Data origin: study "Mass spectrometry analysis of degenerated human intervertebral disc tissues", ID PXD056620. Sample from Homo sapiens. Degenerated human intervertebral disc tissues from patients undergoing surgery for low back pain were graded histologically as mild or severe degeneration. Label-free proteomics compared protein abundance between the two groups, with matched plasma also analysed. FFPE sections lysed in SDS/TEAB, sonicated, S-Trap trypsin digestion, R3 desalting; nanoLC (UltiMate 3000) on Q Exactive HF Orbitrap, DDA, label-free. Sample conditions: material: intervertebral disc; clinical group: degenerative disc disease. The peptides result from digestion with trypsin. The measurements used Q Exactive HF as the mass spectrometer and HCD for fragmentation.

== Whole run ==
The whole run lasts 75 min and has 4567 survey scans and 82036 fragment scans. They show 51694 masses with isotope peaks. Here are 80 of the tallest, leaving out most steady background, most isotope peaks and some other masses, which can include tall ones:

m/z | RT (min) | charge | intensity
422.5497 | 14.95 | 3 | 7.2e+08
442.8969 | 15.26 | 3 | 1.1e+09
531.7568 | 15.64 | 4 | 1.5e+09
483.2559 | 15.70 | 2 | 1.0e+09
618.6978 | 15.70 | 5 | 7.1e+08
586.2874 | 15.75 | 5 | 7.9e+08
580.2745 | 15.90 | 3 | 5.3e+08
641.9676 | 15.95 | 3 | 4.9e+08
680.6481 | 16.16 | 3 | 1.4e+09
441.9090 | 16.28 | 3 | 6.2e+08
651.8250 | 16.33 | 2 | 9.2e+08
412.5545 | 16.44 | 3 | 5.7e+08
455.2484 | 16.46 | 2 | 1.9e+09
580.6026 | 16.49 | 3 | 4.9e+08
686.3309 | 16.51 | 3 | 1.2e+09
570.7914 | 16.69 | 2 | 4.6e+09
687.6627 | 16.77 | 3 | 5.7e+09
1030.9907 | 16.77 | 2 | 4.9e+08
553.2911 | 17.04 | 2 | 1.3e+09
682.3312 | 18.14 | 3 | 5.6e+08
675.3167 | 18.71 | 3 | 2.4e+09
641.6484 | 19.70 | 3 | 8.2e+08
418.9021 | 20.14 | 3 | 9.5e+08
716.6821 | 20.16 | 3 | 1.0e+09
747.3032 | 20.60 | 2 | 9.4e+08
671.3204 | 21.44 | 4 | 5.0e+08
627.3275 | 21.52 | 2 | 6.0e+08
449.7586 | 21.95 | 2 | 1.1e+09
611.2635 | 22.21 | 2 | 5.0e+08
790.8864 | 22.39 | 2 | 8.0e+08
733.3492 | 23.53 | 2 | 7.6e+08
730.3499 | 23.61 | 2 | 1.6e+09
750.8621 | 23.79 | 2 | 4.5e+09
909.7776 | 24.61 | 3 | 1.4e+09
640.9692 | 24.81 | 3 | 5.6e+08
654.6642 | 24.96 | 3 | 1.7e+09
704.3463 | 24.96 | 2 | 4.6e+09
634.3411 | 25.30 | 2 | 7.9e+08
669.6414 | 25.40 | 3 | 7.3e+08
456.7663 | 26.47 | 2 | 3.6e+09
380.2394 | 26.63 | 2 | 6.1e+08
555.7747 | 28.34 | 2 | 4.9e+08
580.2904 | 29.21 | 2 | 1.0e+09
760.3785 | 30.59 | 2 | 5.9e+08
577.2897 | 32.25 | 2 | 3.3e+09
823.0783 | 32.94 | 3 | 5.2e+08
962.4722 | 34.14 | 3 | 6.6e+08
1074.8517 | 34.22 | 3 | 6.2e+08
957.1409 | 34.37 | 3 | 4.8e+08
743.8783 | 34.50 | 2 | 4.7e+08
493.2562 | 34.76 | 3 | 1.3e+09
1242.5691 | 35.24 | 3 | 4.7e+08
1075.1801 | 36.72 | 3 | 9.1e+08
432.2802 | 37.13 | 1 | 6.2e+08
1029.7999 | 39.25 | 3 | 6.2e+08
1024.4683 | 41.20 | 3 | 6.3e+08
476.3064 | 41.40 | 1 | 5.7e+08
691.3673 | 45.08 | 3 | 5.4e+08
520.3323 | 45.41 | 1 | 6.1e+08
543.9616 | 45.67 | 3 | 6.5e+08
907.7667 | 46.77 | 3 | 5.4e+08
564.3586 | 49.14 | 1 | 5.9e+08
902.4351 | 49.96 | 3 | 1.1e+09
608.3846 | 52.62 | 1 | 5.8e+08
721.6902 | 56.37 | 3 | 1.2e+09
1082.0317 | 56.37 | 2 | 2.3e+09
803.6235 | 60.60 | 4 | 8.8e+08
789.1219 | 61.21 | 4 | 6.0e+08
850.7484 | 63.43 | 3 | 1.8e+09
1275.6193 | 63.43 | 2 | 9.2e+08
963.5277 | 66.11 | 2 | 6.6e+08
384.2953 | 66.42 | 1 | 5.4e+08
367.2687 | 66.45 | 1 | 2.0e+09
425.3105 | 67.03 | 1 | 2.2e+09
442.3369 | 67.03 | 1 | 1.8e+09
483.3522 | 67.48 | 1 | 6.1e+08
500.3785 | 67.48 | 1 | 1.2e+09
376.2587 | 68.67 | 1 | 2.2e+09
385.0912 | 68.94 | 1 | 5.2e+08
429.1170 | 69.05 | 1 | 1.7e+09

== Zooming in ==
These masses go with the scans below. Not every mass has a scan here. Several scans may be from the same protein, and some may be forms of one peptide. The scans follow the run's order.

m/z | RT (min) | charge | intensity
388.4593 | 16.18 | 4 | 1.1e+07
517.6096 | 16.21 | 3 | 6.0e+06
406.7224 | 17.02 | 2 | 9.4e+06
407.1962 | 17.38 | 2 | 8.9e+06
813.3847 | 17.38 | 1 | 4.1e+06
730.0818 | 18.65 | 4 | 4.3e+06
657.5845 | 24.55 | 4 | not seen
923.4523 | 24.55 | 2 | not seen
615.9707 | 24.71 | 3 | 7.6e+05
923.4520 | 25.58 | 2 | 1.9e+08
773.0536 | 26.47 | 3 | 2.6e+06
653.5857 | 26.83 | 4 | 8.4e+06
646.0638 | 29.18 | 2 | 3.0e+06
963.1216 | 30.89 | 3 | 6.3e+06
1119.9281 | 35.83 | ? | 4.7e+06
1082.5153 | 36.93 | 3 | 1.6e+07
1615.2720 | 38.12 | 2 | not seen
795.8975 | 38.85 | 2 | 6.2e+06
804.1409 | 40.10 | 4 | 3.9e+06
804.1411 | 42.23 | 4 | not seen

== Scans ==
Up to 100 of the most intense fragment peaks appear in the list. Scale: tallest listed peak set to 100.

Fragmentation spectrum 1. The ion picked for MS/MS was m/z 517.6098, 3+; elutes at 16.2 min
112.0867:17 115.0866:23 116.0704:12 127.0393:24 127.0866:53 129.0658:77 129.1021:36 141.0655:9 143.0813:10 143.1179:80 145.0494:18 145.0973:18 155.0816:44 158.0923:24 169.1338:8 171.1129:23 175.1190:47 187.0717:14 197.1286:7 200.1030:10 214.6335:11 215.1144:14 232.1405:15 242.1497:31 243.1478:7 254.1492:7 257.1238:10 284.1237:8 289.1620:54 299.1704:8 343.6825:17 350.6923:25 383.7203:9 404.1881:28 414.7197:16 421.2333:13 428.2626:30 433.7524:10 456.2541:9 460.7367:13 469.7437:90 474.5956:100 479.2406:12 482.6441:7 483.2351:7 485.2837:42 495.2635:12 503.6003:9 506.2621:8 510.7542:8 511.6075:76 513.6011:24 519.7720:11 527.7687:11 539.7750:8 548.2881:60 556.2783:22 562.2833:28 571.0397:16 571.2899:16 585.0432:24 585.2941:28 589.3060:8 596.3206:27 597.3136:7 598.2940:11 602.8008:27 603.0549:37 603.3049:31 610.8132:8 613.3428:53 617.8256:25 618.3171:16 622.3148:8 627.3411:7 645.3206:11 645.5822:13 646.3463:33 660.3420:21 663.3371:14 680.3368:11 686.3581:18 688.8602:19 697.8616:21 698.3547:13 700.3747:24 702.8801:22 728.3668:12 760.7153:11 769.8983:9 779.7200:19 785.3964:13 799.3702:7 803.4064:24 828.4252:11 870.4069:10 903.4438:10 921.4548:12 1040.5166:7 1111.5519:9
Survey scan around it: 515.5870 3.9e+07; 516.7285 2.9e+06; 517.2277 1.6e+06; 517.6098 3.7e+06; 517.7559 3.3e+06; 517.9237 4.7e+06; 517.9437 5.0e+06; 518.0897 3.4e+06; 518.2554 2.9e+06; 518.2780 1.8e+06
Fragment matches: 175.1190 y1 +R, 232.1405 y2 +G, 428.2626 y4 +PV, 214.6335 y4++, 485.2837 y5 +G, 243.1478 y5++, 613.3428 y6 +Q, 728.3668 y7 +D, 785.3964 y8 +G, 519.7720 y10++ +PR, 548.2881 y11++ +G, 474.5956 y14+++ +GLR, 187.0717 b2 +EG, 456.2541 b4 +LR, 383.7203 b7++ +GPR, 469.7437 b9++ +GD, 562.2833 b11++ +QG, 610.8132 b12++ +P, 660.3420 b13++ +V, 688.8602 b14++ +G, 158.0923 y1-NH3, 215.1144 y2-NH3, 596.3206 y6-NH3, 539.7750 y11-NH3++, 617.8256 y12-NH3++, 702.8801 y14-NH3++, 495.2635 b5-H2O, 921.4548 b9-NH3, 460.7367 b9-H2O++, 680.3368 b14-NH3++, 511.6075 parent-H2O+++, 254.1492 internal-GPV, 112.0867 Imm-R-NH3
Putative IDs:
* EGLRGPRGDQGPVGR [0.99]
Source protein: Collagen alpha-2(I) chain (COL1A2, P08123)

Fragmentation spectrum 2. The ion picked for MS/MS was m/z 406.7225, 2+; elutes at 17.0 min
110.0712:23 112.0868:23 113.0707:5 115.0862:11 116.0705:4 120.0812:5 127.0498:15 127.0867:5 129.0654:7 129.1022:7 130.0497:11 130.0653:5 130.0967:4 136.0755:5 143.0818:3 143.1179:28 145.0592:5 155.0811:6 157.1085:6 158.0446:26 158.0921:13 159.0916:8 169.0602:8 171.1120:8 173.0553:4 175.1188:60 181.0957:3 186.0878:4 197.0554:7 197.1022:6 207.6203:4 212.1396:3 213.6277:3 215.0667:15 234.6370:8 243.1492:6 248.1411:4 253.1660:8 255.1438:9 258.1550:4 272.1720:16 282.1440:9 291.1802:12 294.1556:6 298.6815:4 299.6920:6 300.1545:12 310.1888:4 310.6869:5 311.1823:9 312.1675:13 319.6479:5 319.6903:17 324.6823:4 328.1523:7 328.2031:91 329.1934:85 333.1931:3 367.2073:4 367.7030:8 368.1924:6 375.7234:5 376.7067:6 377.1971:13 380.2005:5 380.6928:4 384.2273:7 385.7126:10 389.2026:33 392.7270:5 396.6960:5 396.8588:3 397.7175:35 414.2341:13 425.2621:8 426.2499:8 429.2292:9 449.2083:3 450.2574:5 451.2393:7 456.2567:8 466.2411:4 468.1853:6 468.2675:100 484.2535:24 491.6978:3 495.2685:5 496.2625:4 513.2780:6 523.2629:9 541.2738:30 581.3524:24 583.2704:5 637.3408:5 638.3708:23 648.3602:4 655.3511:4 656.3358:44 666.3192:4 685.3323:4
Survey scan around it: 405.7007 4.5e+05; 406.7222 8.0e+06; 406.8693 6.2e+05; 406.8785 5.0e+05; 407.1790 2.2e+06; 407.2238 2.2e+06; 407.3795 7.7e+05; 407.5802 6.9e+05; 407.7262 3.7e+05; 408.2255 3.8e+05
Fragment matches: 175.1188 y1 +R, 272.1720 y2 +P, 329.1934 y3 +G, 243.1492 y4++ +R, 299.6920 y5++ +L, 328.2031 y6++ +G, 158.0446 b1 +[Formyl]-E, 215.0667 b2 +G, 328.1523 b3 +L, 484.2535 b4 +R, 541.2738 b5 +G, 157.1085 y1-H2O, 158.0921 y1-NH3, 255.1438 y2-NH3, 311.1823 y3-H2O, 312.1675 y3-NH3, 468.2675 y4-NH3, 234.6370 y4-NH3++, 581.3524 y5-NH3, 291.1802 y5-NH3++, 638.3708 y6-NH3, 319.6903 y6-NH3++, 197.0554 b2-H2O, 466.2411 b4-H2O, 523.2629 b5-H2O, 130.0497 a1, 300.1545 a3, 456.2567 a4, 513.2780 a5, 397.7175 parent-H2O++, 127.0867 internal-GP-CO, 143.1179 internal-GL-CO, 155.0811 internal-GP, 171.1120 internal-GL, 112.0868 Imm-R-NH3
Putative IDs:
* [Formyl]-EGLRGPR [0.90]
Source protein: Collagen alpha-2(I) chain (COL1A2, P08123)

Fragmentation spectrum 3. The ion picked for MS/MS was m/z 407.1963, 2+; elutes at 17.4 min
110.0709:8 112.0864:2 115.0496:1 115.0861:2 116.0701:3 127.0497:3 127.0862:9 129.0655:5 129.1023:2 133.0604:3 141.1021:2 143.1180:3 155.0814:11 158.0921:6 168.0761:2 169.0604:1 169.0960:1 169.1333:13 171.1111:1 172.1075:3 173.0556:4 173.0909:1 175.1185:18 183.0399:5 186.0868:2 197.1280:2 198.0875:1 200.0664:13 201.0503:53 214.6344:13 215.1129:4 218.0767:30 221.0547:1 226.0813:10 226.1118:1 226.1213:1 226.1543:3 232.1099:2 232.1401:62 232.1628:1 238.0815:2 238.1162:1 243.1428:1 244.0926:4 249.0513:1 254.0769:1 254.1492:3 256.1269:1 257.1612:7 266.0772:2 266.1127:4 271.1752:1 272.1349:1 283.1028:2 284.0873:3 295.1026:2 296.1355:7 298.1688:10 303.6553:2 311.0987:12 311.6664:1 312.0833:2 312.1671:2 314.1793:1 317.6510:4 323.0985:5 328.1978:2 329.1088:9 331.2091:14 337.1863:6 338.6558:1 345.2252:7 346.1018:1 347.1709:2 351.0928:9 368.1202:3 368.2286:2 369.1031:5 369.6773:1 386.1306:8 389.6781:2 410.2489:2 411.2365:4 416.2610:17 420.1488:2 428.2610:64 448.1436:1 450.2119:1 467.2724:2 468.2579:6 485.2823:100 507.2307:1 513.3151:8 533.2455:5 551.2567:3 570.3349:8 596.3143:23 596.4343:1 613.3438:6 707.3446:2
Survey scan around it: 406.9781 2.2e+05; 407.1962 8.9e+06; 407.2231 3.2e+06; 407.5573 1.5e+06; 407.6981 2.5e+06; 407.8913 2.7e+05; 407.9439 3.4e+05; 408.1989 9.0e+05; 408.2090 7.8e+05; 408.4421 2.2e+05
Against scan 1, the neutral mass is about 737.43 Da lighter. Shared peaks include that scan's y1, y2, y4, y4++, y5, y5++ and y6.
Fragment matches: 175.1185 y1 +R, 232.1401 y2 +G, 331.2091 y3 +V, 428.2610 y4 +P, 214.6344 y4++, 485.2823 y5 +G, 243.1428 y5++, 613.3438 y6 +Q, 201.0503 b2 +[Formyl]-GD, 329.1088 b3 +Q, 386.1306 b4 +G, 158.0921 y1-NH3, 215.1129 y2-NH3, 314.1793 y3-NH3, 410.2489 y4-H2O, 411.2365 y4-NH3, 468.2579 y5-NH3, 596.3143 y6-NH3, 183.0399 b2-H2O, 311.0987 b3-H2O, 312.0833 b3-NH3, 368.1202 b4-H2O, 369.1031 b4-NH3, 173.0556 a2, 127.0862 internal-GP-CO, 155.0814 internal-GP, 169.1333 internal-PV-CO, 186.0868 internal-QG, 197.1280 internal-PV, 244.0926 internal-DQ, 254.1492 internal-GPV, 112.0864 Imm-R-NH3
Putative IDs:
* [Formyl]-GDQGPVGR [0.85]
* other [0.15]
Source protein: Collagen alpha-2(I) chain (COL1A2, P08123)

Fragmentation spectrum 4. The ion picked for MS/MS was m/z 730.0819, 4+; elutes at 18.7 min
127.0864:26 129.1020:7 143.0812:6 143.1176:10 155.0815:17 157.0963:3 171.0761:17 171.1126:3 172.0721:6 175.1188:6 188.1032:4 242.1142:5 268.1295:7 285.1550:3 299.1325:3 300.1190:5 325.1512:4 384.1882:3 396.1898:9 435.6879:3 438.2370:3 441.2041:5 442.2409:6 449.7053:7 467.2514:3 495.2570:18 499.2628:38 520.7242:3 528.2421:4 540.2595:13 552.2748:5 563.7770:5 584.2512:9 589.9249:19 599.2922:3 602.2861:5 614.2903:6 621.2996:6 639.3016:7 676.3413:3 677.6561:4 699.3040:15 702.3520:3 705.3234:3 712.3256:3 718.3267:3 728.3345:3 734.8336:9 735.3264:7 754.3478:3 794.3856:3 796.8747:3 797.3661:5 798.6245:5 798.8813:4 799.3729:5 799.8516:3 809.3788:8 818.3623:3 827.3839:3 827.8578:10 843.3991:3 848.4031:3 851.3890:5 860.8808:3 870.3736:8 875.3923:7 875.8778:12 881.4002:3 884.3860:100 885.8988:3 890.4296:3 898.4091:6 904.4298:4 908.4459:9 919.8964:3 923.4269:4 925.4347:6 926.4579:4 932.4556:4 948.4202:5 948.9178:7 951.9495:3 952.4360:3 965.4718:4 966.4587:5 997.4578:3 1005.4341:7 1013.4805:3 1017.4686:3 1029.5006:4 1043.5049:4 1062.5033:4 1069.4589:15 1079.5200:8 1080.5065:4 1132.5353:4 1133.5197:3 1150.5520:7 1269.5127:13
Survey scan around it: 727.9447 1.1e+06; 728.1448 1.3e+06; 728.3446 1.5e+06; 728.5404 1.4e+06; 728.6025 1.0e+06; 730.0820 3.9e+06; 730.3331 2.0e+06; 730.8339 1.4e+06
Fragment matches: 175.1188 y1 +R, 442.2409 y4 +PP[Oxidation]G, 499.2628 y5 +G, 614.2903 y6 +D, 728.3345 y7 +N, 898.4091 y9 +P[Oxidation]G, 449.7053 y9++, 1069.4589 y11 +GN, 699.3040 y14++ +GRD, 734.8336 y15++ +A, 827.8578 y17++ +GE, 884.3860 y18++ +P[Oxidation], 589.9249 y18+++, 919.8964 y19++ +A, 948.4202 y20++ +G, 1005.4341 y21++ +N, 155.0815 b2 +GP, 268.1295 b3 +P[Oxidation], 325.1512 b4 +G, 396.1898 b5 +A, 495.2570 b6 +V, 552.2748 b7 +G, 639.3016 b8 +S, 809.3788 b10 +P[Oxidation]G, 908.4459 b11 +V, 1079.5200 b13 +NG, 1150.5520 b14 +A, 299.1325 y6-NH3++, 875.3923 y18-H2O++, 875.8778 y18-NH3++, 621.2996 b8-H2O, 890.4296 b11-H2O, 1062.5033 b13-NH3, 1132.5353 b14-H2O, 1133.5197 b14-NH3, 127.0864 a2, 129.1020 internal-VG-CO, 143.0812 internal-P[Oxidation]G-CO, 143.1176 internal-AV-CO, 157.0963 internal-VG, 171.0761 internal-P[Oxidation]G, 171.1126 internal-AV, 172.0721 internal-NG, 242.1142 internal-P[Oxidation]GA, 285.1550 internal-GAVG, 300.1190 internal-P[Oxidation]GE, 384.1882 internal-P[Oxidation]GVN, 438.2370 internal-PP[Oxidation]GAV, 948.9178 y20++ 13C
Putative IDs:
* GPP[Oxidation]GAVGSP[Oxidation]GVNGAP[Oxidation]GEAGRDGNP[Oxidation]GNDGPP[Oxidation]GR [0.65]
* other [0.35]
Source protein: Collagen alpha-2(I) chain (COL1A2, P08123), if the peptide is right

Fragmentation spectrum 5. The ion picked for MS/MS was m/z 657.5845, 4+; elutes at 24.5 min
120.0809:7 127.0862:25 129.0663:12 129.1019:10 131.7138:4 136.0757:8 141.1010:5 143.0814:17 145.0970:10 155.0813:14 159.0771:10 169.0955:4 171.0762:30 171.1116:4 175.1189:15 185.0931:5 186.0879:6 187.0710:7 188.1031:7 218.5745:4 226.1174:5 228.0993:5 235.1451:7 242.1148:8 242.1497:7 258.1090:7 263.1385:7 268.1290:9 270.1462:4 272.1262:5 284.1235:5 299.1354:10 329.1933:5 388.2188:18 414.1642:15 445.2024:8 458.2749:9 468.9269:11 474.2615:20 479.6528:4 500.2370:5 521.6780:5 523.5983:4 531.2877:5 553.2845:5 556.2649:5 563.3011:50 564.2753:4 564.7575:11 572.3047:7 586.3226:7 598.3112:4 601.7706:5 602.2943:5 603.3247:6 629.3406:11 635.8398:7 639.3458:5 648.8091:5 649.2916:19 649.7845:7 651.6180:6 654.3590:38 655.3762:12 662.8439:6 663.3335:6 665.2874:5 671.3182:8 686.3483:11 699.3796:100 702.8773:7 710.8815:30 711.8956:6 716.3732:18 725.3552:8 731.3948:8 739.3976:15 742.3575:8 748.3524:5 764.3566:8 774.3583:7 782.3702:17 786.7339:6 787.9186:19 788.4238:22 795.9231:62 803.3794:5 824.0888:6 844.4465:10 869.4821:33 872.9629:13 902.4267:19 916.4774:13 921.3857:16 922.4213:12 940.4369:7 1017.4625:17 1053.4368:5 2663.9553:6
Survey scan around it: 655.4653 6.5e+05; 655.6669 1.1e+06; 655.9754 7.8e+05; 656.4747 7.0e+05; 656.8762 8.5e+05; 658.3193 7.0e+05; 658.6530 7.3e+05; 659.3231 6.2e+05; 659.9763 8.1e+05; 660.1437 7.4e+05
Fragment matches: 175.1189 y1 +R, 329.1933 y3 +GP, 654.3590 y13++, 710.8815 y14++ +P[Oxidation], 474.2615 y14+++, 739.3976 y15++ +G, 795.9231 y16++ +P[Oxidation], 844.4465 y17++ +P, 563.3011 y17+++, 872.9629 y18++ +G, 916.4774 y19++ +S, 159.0771 b2 +TG, 272.1262 b3 +P[Oxidation], 940.4369 b11, 665.2874 b8-H2O, 922.4213 b11-H2O, 226.1174 internal-GPA, 242.1148 internal-GPS, 268.1290 internal-P[Oxidation]GP, 284.1235 internal-GP[Oxidation]P[Oxidation], 299.1354 internal-GPSG
Putative IDs:
* TGP[Oxidation]P[Oxidation]GPSGISGPP[Oxidation]GP[Oxidation]P[Oxidation]GPAGKEGLRGPR [0.25]
* TGPP[Oxidation]GP[Oxidation]SGISGPP[Oxidation]GP[Oxidation]P[Oxidation]GPAGKEGLRGPR [0.10]
* other [0.65]
Same sequence; the site is what is uncertain.
Source protein: Collagen alpha-2(I) chain (COL1A2, P08123), if the peptide is right

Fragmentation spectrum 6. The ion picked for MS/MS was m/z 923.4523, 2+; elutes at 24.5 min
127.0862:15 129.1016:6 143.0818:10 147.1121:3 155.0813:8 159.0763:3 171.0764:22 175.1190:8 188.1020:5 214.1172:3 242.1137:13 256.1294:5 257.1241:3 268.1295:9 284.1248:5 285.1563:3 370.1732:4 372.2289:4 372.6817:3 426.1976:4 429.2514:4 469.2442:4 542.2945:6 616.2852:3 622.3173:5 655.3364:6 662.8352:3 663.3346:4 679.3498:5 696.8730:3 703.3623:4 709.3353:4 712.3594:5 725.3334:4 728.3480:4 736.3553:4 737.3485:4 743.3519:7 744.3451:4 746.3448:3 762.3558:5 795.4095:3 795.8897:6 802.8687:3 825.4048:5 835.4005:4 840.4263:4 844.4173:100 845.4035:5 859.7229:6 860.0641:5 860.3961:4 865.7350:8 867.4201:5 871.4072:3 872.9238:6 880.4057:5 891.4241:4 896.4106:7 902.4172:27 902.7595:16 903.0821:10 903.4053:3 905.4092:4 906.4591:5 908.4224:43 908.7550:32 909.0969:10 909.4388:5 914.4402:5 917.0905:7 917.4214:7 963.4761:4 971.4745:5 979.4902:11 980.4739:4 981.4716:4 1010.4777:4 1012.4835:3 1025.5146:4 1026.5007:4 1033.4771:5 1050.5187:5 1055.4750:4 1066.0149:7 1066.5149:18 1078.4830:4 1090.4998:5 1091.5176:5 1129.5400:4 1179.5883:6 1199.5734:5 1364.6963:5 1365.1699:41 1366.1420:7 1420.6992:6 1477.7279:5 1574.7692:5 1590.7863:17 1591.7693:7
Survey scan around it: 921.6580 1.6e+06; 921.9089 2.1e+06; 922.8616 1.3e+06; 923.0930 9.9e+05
Fragment matches: 147.1121 y1 +K, 372.2289 y4 +PAG, 429.2514 y5 +G, 542.2945 y6 +P[Oxidation], 655.3364 y7 +P[Oxidation], 712.3594 y8 +G, 825.4048 y9 +P[Oxidation], 979.4902 y11 +GP, 1066.5149 y12 +S, 1179.5883 y13 +I, 1420.6992 y16 +PSG, 1477.7279 y17 +G, 1590.7863 y18 +P[Oxidation], 795.8897 y18++, 844.4173 y19++ +P, 872.9238 y20++ +G, 159.0763 b2 +TG, 256.1294 b3 +P, 426.1976 b5 +P[Oxidation]G, 867.4201 b10, 129.1016 y1-H2O, 835.4005 y19-H2O++, 914.4402 parent-H2O++, 242.1137 internal-GPS, 268.1295 internal-GPP[Oxidation], 284.1248 internal-P[Oxidation]GP[Oxidation]
Putative IDs:
* TGPP[Oxidation]GPSGISGPP[Oxidation]GP[Oxidation]P[Oxidation]GPAGK [0.75]
* other [0.25]
Source protein: Collagen alpha-2(I) chain (COL1A2, P08123), if the peptide is right

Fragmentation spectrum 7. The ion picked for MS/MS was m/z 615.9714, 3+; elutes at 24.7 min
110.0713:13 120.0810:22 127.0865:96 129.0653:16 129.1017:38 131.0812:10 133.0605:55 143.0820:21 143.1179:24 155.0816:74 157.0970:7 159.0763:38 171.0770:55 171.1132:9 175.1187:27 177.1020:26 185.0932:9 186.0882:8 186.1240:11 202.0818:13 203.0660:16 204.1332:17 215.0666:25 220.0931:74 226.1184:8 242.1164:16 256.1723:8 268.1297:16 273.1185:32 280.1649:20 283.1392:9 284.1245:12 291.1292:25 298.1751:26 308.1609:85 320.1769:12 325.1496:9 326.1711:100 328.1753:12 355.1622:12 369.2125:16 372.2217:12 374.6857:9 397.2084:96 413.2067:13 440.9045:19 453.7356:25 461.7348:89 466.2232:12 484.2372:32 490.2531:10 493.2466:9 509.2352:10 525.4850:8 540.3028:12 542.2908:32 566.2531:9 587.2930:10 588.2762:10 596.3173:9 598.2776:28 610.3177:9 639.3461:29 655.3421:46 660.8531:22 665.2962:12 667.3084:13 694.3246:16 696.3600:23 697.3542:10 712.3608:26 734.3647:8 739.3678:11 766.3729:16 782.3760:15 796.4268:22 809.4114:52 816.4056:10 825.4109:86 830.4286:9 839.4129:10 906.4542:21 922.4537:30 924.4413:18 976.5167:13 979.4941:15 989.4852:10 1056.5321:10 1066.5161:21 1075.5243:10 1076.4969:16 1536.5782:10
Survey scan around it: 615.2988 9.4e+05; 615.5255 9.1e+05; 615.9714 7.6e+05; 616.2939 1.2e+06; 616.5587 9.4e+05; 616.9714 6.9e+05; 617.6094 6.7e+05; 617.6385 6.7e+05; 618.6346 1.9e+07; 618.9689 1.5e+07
Fragment matches: 204.1332 y2 +GK, 372.2217 y4 +PA, 542.2908 y6 +P[Oxidation]G, 655.3421 y7 +P[Oxidation], 328.1753 y7++, 712.3608 y8 +G, 825.4109 y9 +P[Oxidation], 413.2067 y9++, 922.4537 y10 +P, 461.7348 y10++, 979.4941 y11 +G, 490.2531 y11++, 1066.5161 y12 +S, 739.3678 y17++, 159.0763 b2 +TG, 667.3084 b8, 924.4413 b11 +ISG, 129.1017 y1-H2O, 186.1240 y2-H2O, 131.0812 a2, 226.1184 internal-GPA, 268.1297 internal-GPP[Oxidation], 283.1392 internal-GPAG, 284.1245 internal-P[Oxidation]GP[Oxidation], 325.1496 internal-GPP[Oxidation]G, 355.1622 internal-P[Oxidation]GPS, 509.2352 internal-PP[Oxidation]GPSG
Putative IDs:
* TGPP[Oxidation]GPSGISGPP[Oxidation]GP[Oxidation]P[Oxidation]GPAGK [0.65]
* other [0.35]
Source protein: Collagen alpha-2(I) chain (COL1A2, P08123), if the peptide is right

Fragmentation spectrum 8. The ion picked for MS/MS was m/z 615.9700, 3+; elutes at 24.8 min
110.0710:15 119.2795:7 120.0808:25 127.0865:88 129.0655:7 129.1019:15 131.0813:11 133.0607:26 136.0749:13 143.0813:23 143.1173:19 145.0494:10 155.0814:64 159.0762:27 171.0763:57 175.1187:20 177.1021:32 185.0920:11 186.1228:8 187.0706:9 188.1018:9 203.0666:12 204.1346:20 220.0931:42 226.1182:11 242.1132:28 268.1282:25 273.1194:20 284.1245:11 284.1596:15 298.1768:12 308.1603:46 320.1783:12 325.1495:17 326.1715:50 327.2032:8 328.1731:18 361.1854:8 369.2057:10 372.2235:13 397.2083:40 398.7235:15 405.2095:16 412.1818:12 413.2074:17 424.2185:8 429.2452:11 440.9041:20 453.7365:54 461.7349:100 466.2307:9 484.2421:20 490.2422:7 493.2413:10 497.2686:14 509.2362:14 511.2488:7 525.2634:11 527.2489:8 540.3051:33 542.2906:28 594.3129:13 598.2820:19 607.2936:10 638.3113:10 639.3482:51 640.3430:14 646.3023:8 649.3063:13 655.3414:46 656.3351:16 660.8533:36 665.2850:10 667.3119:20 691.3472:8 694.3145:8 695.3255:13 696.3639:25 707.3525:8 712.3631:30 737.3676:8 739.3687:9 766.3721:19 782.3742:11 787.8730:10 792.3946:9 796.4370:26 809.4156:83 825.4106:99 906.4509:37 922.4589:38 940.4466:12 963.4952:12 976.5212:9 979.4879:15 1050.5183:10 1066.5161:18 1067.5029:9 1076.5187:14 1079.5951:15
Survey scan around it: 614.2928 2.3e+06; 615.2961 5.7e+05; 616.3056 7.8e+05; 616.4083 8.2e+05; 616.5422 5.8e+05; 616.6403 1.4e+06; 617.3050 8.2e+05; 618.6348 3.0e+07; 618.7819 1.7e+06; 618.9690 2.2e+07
Fragment matches: 204.1346 y2 +GK, 372.2235 y4 +PA, 429.2452 y5 +G, 542.2906 y6 +P[Oxidation], 655.3414 y7 +P[Oxidation], 328.1731 y7++, 712.3631 y8 +G, 825.4106 y9 +P[Oxidation], 413.2074 y9++, 922.4589 y10 +P, 461.7349 y10++, 979.4879 y11 +G, 490.2422 y11++, 1066.5161 y12 +S, 739.3687 y17++, 159.0762 b2 +TG, 667.3119 b8, 129.1019 y1-H2O, 186.1228 y2-H2O, 525.2634 y6-NH3, 638.3113 y7-NH3, 131.0813 a2, 226.1182 internal-GPA, 242.1132 internal-GPS, 268.1282 internal-GPP[Oxidation], 284.1245 internal-P[Oxidation]GP[Oxidation], 325.1495 internal-GPP[Oxidation]G, 412.1818 internal-P[Oxidation]GPSG, 509.2362 internal-PP[Oxidation]GPSG
Putative IDs:
* TGPP[Oxidation]GPSGISGPP[Oxidation]GP[Oxidation]P[Oxidation]GPAGK [0.60]
* TGPP[Oxidation]GPSGISGP[Oxidation]P[Oxidation]GPP[Oxidation]GPAGK [0.05]
* other [0.35]
Same sequence; the site is what is uncertain.
Source protein: Collagen alpha-2(I) chain (COL1A2, P08123), if the peptide is right

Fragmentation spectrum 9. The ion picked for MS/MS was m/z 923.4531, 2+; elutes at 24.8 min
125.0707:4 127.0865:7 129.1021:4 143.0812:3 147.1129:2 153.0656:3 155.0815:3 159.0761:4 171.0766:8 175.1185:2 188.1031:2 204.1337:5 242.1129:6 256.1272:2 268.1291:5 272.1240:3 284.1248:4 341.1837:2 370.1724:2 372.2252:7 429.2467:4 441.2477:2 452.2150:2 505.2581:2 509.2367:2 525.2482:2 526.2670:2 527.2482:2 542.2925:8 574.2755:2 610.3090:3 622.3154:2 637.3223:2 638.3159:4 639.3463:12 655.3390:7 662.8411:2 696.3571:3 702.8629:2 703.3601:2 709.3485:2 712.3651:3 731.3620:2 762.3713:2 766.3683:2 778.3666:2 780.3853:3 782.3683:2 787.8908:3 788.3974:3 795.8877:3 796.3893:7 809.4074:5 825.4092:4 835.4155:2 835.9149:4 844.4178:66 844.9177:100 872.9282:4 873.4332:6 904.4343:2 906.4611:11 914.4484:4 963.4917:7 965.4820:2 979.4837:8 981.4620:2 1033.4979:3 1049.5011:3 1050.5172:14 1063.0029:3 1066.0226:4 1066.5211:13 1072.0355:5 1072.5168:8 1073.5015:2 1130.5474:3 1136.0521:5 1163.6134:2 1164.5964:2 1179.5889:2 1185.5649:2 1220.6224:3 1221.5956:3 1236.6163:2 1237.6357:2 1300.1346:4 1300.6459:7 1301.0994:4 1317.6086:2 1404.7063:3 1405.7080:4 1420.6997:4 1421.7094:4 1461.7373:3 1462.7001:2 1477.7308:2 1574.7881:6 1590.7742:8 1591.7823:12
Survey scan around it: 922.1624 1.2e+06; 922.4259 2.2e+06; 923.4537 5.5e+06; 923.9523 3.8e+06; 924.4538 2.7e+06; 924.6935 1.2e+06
Fragment matches: 147.1129 y1 +K, 204.1337 y2 +G, 372.2252 y4 +PA, 429.2467 y5 +G, 542.2925 y6 +P[Oxidation], 639.3463 y7 +P, 696.3571 y8 +G, 809.4074 y9 +P[Oxidation], 906.4611 y10 +P, 963.4917 y11 +G, 1050.5172 y12 +S, 1163.6134 y13 +I, 1220.6224 y14 +G, 1404.7063 y16 +PS, 702.8629 y16++, 1461.7373 y17 +G, 731.3620 y17++, 1574.7881 y18 +P[Oxidation], 787.8908 y18++, 844.4178 y19++ +P[Oxidation], 872.9282 y20++ +G, 159.0761 b2 +TG, 272.1240 b3 +P[Oxidation], 796.3893 b9, 129.1021 y1-H2O, 622.3154 y7-NH3, 1033.4979 y12-NH3, 835.4155 y19-H2O++, 835.9149 y19-NH3++, 778.3666 b9-H2O, 914.4484 parent-H2O++, 242.1129 internal-GPS, 268.1291 internal-P[Oxidation]GP, 284.1248 internal-GP[Oxidation]P[Oxidation], 703.3601 y16++ 13C, 788.3974 y18++ 13C, 844.9177 y19++ 13C, 873.4332 y20++ 13C, 1405.7080 y16 13C
Putative IDs:
* TGP[Oxidation]P[Oxidation]GPSGISGPP[Oxidation]GPP[Oxidation]GPAGK [0.50]
* TGP[Oxidation]P[Oxidation]GPSGISGPPGP[Oxidation]P[Oxidation]GPAGK [0.20]
* other [0.30]
Same sequence; the site is what is uncertain.
Source protein: Collagen alpha-2(I) chain (COL1A2, P08123), if the peptide is right

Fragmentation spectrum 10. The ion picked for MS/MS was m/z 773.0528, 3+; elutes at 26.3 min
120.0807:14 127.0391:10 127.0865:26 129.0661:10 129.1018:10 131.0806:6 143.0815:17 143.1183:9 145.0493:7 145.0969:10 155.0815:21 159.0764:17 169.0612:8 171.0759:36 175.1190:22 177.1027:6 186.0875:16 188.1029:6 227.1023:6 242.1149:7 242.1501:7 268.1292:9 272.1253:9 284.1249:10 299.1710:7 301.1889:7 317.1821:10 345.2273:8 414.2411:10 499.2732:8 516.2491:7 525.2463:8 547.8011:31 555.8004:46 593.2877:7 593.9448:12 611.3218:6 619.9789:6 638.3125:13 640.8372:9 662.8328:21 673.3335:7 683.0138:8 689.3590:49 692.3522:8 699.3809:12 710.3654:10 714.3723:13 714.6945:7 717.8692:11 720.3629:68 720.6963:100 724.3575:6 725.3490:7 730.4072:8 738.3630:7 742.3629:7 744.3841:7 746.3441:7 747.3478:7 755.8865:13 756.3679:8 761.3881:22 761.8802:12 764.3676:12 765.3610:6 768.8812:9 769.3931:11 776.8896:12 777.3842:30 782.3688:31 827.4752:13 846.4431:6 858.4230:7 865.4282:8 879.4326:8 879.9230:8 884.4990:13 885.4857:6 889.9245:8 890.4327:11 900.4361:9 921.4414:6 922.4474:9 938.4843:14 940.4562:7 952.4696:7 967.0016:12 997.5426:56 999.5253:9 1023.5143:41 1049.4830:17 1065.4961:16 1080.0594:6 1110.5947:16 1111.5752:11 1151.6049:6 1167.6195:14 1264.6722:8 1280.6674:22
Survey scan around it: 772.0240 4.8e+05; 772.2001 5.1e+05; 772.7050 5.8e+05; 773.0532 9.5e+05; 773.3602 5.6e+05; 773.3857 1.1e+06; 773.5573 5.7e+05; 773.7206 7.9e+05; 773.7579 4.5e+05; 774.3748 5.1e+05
Fragment matches: 175.1190 y1 +R, 345.2273 y3 +GL, 827.4752 y8, 414.2411 y8++, 884.4990 y9 +G, 997.5426 y10 +P[Oxidation], 499.2732 y10++, 1110.5947 y11 +P[Oxidation], 555.8004 y11++, 1167.6195 y12 +G, 1280.6674 y13 +P[Oxidation], 640.8372 y13++, 689.3590 y14++ +P, 717.8692 y15++ +G, 761.3881 y16++ +S, 846.4431 y18++ +GI, 938.4843 y20++ +PS, 967.0016 y21++ +G, 1023.5143 y22++ +P[Oxidation], 1080.0594 y23++ +P[Oxidation], 720.3629 y23+++, 159.0764 b2 +TG, 272.1253 b3 +P[Oxidation], 922.4474 b21++, 131.0806 a2, 242.1149 internal-GPS, 268.1292 internal-P[Oxidation]GP, 284.1249 internal-GP[Oxidation]P[Oxidation], 720.6963 y23+++ 13C
Putative IDs:
* TGP[Oxidation]P[Oxidation]GPSGISGPP[Oxidation]GP[Oxidation]P[Oxidation]GPAGKEGLR [0.90]
Source protein: Collagen alpha-2(I) chain (COL1A2, P08123)

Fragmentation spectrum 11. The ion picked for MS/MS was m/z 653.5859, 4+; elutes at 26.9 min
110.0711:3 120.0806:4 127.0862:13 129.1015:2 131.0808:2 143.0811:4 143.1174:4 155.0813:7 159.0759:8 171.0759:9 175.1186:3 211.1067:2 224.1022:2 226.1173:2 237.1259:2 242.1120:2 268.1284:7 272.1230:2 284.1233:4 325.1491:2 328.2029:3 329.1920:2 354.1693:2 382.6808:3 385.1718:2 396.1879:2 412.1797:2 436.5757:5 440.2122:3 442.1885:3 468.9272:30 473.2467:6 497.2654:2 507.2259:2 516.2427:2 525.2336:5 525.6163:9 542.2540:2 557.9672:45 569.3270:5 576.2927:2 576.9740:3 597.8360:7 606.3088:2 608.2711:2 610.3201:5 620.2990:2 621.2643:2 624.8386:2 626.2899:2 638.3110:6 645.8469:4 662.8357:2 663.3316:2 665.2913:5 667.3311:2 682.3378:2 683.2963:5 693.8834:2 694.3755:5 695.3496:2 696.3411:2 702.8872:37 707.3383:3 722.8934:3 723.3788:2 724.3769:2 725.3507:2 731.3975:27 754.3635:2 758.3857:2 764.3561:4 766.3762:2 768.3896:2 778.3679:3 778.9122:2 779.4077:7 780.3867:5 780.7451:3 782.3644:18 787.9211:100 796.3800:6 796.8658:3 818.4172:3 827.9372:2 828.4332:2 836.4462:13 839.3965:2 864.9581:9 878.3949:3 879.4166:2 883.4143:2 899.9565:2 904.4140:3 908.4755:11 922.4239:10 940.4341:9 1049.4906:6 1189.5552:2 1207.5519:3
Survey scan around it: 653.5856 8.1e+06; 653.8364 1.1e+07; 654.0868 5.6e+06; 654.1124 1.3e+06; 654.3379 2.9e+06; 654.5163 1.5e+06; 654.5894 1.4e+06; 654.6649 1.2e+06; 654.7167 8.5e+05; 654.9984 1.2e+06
Compared with scan 10, this peptide measures about 294.18 Da heavier. Recurring here: that scan's b2, b3 and y1. Moved by the same mass, divided by the ion's charge: that scan's y11++ to 702.8872 (y14++ here), y13++ to 787.9211 (y16++ here), y14++ to 836.4462 (y17++ here), y15++ to 864.9581 (y18++ here), y16++ to 908.4755 (y19++ here).
Fragment matches: 175.1186 y1 +R, 329.1920 y3 +GP, 328.2029 y6++ +GLR, 569.3270 y11++, 597.8360 y12++ +G, 436.5757 y13+++ +P[Oxidation], 702.8872 y14++ +P, 468.9272 y14+++, 731.3975 y15++ +G, 787.9211 y16++ +P[Oxidation], 525.6163 y16+++, 836.4462 y17++ +P, 557.9672 y17+++, 864.9581 y18++ +G, 576.9740 y18+++, 908.4755 y19++ +S, 780.7451 y25+++, 818.4172 y26+++ +P[Oxidation], 159.0759 b2 +TG, 272.1230 b3 +P[Oxidation], 385.1718 b4 +P[Oxidation], 442.1885 b5 +G, 683.2963 b8 +PSG, 796.3800 b9 +I, 883.4143 b10 +S, 940.4341 b11 +G, 1207.5519 b14 +PP[Oxidation]G, 645.8469 y13-NH3++, 693.8834 y14-H2O++, 694.3755 y14-NH3++, 778.9122 y16-H2O++, 779.4077 y16-NH3++, 827.9372 y17-NH3++, 899.9565 y19-NH3++, 608.2711 b7-H2O, 665.2913 b8-H2O, 778.3679 b9-H2O, 922.4239 b11-H2O, 1189.5552 b14-H2O, 131.0808 a2, 768.3896 a9, 127.0862 internal-GP-CO, 143.0811 internal-GP[Oxidation]-CO, 155.0813 internal-GP, 171.0759 internal-GP[Oxidation], 211.1067 internal-PP[Oxidation], 224.1022 internal-GPS-H2O, 226.1173 internal-GPA, 242.1120 internal-GPS, 268.1284 internal-P[Oxidation]GP, 284.1233 internal-GP[Oxidation]P[Oxidation], 325.1491 internal-GPP[Oxidation]G, 396.1879 internal-P[Oxidation]GPAG, 412.1797 internal-P[Oxidation]GPSG, 828.4332 y17-NH3++ 13C
Putative IDs:
* TGP[Oxidation]P[Oxidation]GPSGISGPP[Oxidation]GPP[Oxidation]GPAGKEGLRGPR [0.70]
* other [0.30]
Source protein: Collagen alpha-2(I) chain (COL1A2, P08123), if the peptide is right

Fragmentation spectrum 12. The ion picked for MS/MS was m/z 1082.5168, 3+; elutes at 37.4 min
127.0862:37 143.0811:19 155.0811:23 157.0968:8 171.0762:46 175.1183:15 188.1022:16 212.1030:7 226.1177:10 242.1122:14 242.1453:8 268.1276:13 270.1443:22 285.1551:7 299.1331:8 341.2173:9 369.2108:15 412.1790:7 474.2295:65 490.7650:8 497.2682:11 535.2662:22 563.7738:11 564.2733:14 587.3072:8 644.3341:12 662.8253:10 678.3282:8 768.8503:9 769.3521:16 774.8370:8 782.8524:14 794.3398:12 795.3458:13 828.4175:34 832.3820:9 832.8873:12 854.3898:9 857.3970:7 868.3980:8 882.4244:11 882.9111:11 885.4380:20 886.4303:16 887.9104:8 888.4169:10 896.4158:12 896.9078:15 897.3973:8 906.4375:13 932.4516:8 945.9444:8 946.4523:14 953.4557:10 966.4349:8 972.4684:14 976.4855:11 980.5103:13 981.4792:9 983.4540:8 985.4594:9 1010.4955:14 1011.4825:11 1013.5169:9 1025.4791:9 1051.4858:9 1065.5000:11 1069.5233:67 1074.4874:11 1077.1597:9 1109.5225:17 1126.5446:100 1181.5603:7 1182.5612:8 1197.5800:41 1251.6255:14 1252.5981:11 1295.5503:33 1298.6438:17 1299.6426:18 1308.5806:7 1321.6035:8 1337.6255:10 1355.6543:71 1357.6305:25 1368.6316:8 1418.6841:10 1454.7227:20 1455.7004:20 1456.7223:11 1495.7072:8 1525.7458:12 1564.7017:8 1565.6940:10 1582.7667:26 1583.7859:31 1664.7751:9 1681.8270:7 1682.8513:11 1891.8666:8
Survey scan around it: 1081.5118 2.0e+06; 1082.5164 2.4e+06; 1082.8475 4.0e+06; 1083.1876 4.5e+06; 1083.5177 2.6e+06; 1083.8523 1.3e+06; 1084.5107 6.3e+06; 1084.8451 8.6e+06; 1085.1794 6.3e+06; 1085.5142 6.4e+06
Fragment matches: 175.1183 y1 +R, 474.2295 y4 +P[Oxidation]GE, 587.3072 y5 +L, 644.3341 y6 +G, 828.4175 y8 +PS, 885.4380 y9 +G, 972.4684 y10 +S, 1069.5233 y11 +P, 535.2662 y11++, 1126.5446 y12 +G, 563.7738 y12++, 1197.5800 y13 +A, 1298.6438 y14 +T, 1355.6543 y15 +G, 678.3282 y15++, 1454.7227 y16 +V, 1525.7458 y17 +A, 1582.7667 y18 +G, 1681.8270 y19 +V, 155.0811 b2 +GP, 242.1122 b3 +S, 299.1331 b4 +G, 412.1790 b5 +P[Oxidation], 1295.5503 b14, 1564.7017 b17 +P[Oxidation]GV, 782.8524 b17++, 832.3820 b18++ +V, 896.4158 b20++ +GA, 945.9444 b21++ +V, 285.1551 y5-H2O++, 1109.5225 y12-NH3, 1337.6255 y15-H2O, 887.9104 b20-NH3++, 1051.4858 b24-H2O++, 1321.6035 b31-NH3++, 127.0862 a2, 143.0811 internal-GP[Oxidation]-CO, 157.0968 internal-GV, 171.0762 internal-GP[Oxidation], 226.1177 internal-AGP, 270.1443 internal-P[Oxidation]GV, 369.2108 internal-P[Oxidation]GVV, 497.2682 internal-P[Oxidation]GVVGA, 564.2733 y12++ 13C, 832.8873 b18++ 13C, 888.4169 b20-NH3++ 13C, 946.4523 b21++ 13C, 1299.6426 y14 13C, 1565.6940 b17 13C
Putative IDs:
* GPSGP[Oxidation]P[Oxidation]GP[Oxidation]DGNKGEP[Oxidation]GVVGAVGTAGPSGPSGLP[Oxidation]GER [0.65]
* other [0.35]
Source protein: Collagen alpha-2(I) chain (COL1A2, P08123), if the peptide is right

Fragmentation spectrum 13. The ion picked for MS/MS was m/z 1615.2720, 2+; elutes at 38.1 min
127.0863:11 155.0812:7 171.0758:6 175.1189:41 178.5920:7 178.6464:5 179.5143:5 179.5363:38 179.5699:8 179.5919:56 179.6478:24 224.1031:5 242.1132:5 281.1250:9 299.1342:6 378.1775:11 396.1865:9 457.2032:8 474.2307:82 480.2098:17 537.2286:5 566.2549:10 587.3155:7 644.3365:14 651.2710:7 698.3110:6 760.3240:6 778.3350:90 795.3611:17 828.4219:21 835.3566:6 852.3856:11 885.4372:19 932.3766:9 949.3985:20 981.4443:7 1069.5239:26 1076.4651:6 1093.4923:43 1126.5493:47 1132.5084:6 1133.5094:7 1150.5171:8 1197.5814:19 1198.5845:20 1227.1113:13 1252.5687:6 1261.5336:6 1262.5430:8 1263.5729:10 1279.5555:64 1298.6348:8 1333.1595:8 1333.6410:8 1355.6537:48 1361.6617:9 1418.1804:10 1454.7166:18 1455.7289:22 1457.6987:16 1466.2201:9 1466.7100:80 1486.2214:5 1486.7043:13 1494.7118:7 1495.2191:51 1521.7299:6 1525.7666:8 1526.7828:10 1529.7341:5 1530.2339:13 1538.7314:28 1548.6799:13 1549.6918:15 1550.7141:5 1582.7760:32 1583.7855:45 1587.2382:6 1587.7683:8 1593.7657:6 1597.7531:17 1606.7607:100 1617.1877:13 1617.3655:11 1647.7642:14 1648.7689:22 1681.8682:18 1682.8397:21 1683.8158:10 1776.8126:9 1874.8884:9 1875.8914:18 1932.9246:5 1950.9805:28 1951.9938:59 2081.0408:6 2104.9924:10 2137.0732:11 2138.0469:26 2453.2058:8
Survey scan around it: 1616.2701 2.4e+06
Fragment matches: none
Putative IDs: none found

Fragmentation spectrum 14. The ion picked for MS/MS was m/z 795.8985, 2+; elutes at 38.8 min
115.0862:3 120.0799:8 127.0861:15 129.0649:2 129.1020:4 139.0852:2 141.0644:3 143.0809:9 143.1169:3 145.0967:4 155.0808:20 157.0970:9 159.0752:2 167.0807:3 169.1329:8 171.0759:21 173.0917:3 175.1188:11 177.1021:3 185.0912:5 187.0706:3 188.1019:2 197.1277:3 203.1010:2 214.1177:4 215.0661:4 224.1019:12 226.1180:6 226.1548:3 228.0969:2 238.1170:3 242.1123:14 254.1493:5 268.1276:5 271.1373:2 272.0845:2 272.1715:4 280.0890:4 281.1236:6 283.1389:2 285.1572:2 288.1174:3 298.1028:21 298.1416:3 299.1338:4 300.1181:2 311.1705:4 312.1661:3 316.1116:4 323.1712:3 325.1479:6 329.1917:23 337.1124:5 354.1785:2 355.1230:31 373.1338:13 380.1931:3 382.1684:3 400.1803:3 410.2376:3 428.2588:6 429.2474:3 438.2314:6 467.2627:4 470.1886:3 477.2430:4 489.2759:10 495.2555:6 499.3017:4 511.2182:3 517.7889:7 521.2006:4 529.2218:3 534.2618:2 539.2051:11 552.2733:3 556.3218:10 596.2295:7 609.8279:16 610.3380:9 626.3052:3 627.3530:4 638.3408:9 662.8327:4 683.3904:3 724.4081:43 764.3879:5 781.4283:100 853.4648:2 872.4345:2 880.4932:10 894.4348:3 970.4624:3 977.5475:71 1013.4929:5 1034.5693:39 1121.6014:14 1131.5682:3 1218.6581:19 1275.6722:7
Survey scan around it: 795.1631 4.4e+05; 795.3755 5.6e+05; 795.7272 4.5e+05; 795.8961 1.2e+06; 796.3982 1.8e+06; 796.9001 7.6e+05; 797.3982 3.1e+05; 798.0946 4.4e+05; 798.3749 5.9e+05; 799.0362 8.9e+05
Fragment matches: 175.1188 y1 +R, 272.1715 y2 +P, 329.1917 y3 +G, 428.2588 y4 +V, 499.3017 y5 +A, 556.3218 y6 +G, 627.3530 y7 +A, 724.4081 y8 +P, 781.4283 y9 +G, 880.4932 y10 +V, 977.5475 y11 +P, 489.2759 y11++, 1034.5693 y12 +G, 517.7889 y12++, 1121.6014 y13 +S, 1218.6581 y14 +P, 609.8279 y14++, 1275.6722 y15 +G, 638.3408 y15++, 215.0661 b2 +[Formyl]-GE, 316.1116 b3 +T, 373.1338 b4 +G, 470.1886 b5 +P, 312.1661 y3-NH3, 610.3380 y7-NH3, 298.1028 b3-H2O, 355.1230 b4-H2O, 539.2051 b6-H2O, 596.2295 b7-H2O, 187.0706 a2, 288.1174 a3, 127.0861 internal-GP-CO, 129.0649 internal-AG, 129.1020 internal-VG-CO, 141.0644 internal-TG-H2O, 155.0808 internal-GP, 157.0970 internal-VG, 159.0752 internal-TG, 167.0807 internal-PS-H2O, 169.1329 internal-PV-CO, 185.0912 internal-PS, 197.1277 internal-PV, 224.1019 internal-GPS-H2O, 226.1180 internal-GPA, 242.1123 internal-GPS, 254.1493 internal-GPV, 283.1389 internal-GPAG, 285.1572 internal-GAVG, 299.1338 internal-GPSG, 311.1705 internal-GPVG, 438.2314 internal-PSGPV, 495.2555 internal-PSGPVG
Putative IDs:
* [Formyl]-GETGPSGPVGPAGAVGPR [0.80]
* other [0.20]
Source protein: Collagen alpha-2(I) chain (COL1A2, P08123), if the peptide is right

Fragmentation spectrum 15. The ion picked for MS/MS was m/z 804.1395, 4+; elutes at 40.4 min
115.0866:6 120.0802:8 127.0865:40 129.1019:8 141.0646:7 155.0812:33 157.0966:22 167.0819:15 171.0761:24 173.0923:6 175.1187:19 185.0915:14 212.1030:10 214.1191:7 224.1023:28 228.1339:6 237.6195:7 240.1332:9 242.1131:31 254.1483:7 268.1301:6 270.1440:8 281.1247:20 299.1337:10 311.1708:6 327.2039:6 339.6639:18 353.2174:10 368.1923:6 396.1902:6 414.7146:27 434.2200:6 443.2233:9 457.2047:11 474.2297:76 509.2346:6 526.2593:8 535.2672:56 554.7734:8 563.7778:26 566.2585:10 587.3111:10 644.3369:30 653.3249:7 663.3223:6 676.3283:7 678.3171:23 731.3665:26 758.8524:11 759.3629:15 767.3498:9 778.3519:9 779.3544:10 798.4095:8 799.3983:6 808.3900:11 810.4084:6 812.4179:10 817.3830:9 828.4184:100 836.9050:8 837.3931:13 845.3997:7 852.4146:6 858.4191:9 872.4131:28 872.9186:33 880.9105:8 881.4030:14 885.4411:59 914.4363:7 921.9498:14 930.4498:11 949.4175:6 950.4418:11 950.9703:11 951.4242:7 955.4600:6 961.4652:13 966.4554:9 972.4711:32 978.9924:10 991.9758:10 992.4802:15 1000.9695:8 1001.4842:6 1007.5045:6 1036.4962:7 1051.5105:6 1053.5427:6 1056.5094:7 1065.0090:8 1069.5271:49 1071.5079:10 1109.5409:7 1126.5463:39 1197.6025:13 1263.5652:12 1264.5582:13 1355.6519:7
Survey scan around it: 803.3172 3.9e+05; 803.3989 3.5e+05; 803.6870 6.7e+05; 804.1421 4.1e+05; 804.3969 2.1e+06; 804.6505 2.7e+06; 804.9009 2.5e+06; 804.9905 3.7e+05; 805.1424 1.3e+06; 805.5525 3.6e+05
Fragment matches: 175.1187 y1 +R, 474.2297 y4 +P[Oxidation]GE, 237.6195 y4++, 587.3111 y5 +L, 644.3369 y6 +G, 731.3665 y7 +S, 828.4184 y8 +P, 414.7146 y8++, 885.4411 y9 +G, 443.2233 y9++, 972.4711 y10 +S, 1069.5271 y11 +P, 535.2672 y11++, 1126.5463 y12 +G, 563.7778 y12++, 1355.6519 y15 +GTA, 155.0812 b2 +GP, 242.1131 b3 +S, 299.1337 b4 +G, 396.1902 b5 +P, 509.2346 b6 +P[Oxidation], 566.2585 b7 +G, 1263.5652 b14, 457.2047 y4-NH3, 810.4084 y8-H2O, 434.2200 y9-H2O++, 1051.5105 y11-H2O, 526.2593 y11-H2O++, 554.7734 y12-H2O++, 224.1023 b3-H2O, 281.1247 b4-H2O, 127.0865 a2, 214.1191 a3, 368.1923 a5, 129.1019 internal-GV-CO, 157.0966 internal-GV, 167.0819 internal-PS-H2O, 171.0761 internal-P[Oxidation]G, 173.0923 internal-TA, 185.0915 internal-PS, 228.1339 internal-VGA, 268.1301 internal-GPP[Oxidation], 270.1440 internal-P[Oxidation]GV, 327.2039 internal-VVGA, 1264.5582 b14 13C
Putative IDs:
* GPSGPP[Oxidation]GPDGNKGEP[Oxidation]GVVGAVGTAGPSGPSGLP[Oxidation]GER [0.70]
* other [0.30]
Source protein: Collagen alpha-2(I) chain (COL1A2, P08123), if the peptide is right

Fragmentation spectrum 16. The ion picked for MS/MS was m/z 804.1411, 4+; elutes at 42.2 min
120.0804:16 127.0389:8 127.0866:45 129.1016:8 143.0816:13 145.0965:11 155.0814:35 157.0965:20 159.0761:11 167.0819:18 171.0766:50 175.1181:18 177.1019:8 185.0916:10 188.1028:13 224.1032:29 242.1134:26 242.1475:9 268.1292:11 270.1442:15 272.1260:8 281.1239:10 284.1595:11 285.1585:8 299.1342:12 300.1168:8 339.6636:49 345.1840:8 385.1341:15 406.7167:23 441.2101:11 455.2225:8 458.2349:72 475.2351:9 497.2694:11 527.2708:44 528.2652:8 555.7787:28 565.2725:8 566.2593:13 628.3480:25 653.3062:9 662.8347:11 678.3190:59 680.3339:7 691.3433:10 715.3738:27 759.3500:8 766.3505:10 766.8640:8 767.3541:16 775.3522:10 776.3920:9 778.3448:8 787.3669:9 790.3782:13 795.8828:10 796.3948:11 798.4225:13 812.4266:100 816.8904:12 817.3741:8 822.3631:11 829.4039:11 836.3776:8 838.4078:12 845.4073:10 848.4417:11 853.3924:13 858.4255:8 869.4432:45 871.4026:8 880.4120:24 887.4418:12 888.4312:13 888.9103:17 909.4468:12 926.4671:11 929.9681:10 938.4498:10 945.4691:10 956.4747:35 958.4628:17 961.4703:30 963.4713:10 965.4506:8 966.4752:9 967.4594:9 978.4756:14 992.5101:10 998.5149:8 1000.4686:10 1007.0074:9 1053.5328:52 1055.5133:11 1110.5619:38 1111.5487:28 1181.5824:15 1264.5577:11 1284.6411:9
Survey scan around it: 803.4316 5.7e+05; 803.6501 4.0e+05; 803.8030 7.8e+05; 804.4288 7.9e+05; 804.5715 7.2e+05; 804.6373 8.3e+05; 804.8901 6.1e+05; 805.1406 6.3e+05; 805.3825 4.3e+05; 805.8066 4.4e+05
Fragment matches: none
Putative IDs: no confident match

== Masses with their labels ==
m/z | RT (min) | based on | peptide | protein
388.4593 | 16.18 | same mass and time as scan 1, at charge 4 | EGLRGPRGDQGPVGR | COL1A2
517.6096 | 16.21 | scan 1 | EGLRGPRGDQGPVGR | COL1A2
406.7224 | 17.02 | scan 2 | [Formyl]-EGLRGPR | COL1A2
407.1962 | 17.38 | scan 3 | [Formyl]-GDQGPVGR | COL1A2
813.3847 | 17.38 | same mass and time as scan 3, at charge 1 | [Formyl]-GDQGPVGR | COL1A2
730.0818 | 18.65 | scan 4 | GPP[Oxidation]GAVGSP[Oxidation]GVNGAP[Oxidation]GEAGRDGNP[Oxidation]GNDGPP[Oxidation]GR (uncertain) | COL1A2, if the peptide is right
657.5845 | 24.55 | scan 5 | TGP[Oxidation]P[Oxidation]GPSGISGPP[Oxidation]GP[Oxidation]P[Oxidation]GPAGKEGLRGPR (only a guess) | COL1A2, if the peptide is right
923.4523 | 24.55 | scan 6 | TGPP[Oxidation]GPSGISGPP[Oxidation]GP[Oxidation]P[Oxidation]GPAGK (uncertain) | COL1A2, if the peptide is right
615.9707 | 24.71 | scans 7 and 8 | TGPP[Oxidation]GPSGISGPP[Oxidation]GP[Oxidation]P[Oxidation]GPAGK (uncertain) | COL1A2, if the peptide is right
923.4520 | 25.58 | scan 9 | TGP[Oxidation]P[Oxidation]GPSGISGPP[Oxidation]GPP[Oxidation]GPAGK (only a guess) | COL1A2, if the peptide is right
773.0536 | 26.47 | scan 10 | TGP[Oxidation]P[Oxidation]GPSGISGPP[Oxidation]GP[Oxidation]P[Oxidation]GPAGKEGLR | COL1A2
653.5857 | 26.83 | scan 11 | TGP[Oxidation]P[Oxidation]GPSGISGPP[Oxidation]GPP[Oxidation]GPAGKEGLRGPR (uncertain) | COL1A2, if the peptide is right
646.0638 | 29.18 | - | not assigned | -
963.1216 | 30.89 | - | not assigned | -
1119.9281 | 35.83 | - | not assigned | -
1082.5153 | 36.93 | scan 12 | GPSGP[Oxidation]P[Oxidation]GP[Oxidation]DGNKGEP[Oxidation]GVVGAVGTAGPSGPSGLP[Oxidation]GER (uncertain) | COL1A2, if the peptide is right
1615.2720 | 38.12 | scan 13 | not assigned | -
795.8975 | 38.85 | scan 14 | [Formyl]-GETGPSGPVGPAGAVGPR (uncertain) | COL1A2, if the peptide is right
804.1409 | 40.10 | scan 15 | GPSGPP[Oxidation]GPDGNKGEP[Oxidation]GVVGAVGTAGPSGPSGLP[Oxidation]GER (uncertain) | COL1A2, if the peptide is right
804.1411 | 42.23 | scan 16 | not assigned | -

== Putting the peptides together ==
- Scans 1, 2, 3 and 10: 4 peptides of Collagen alpha-2(I) chain (COL1A2, P08123). These scans cover residues 795-830 of its 1366 residues. Scans 4, 5, 6, 7, 8, 9, 11, 12, 14 and 15 may belong here too.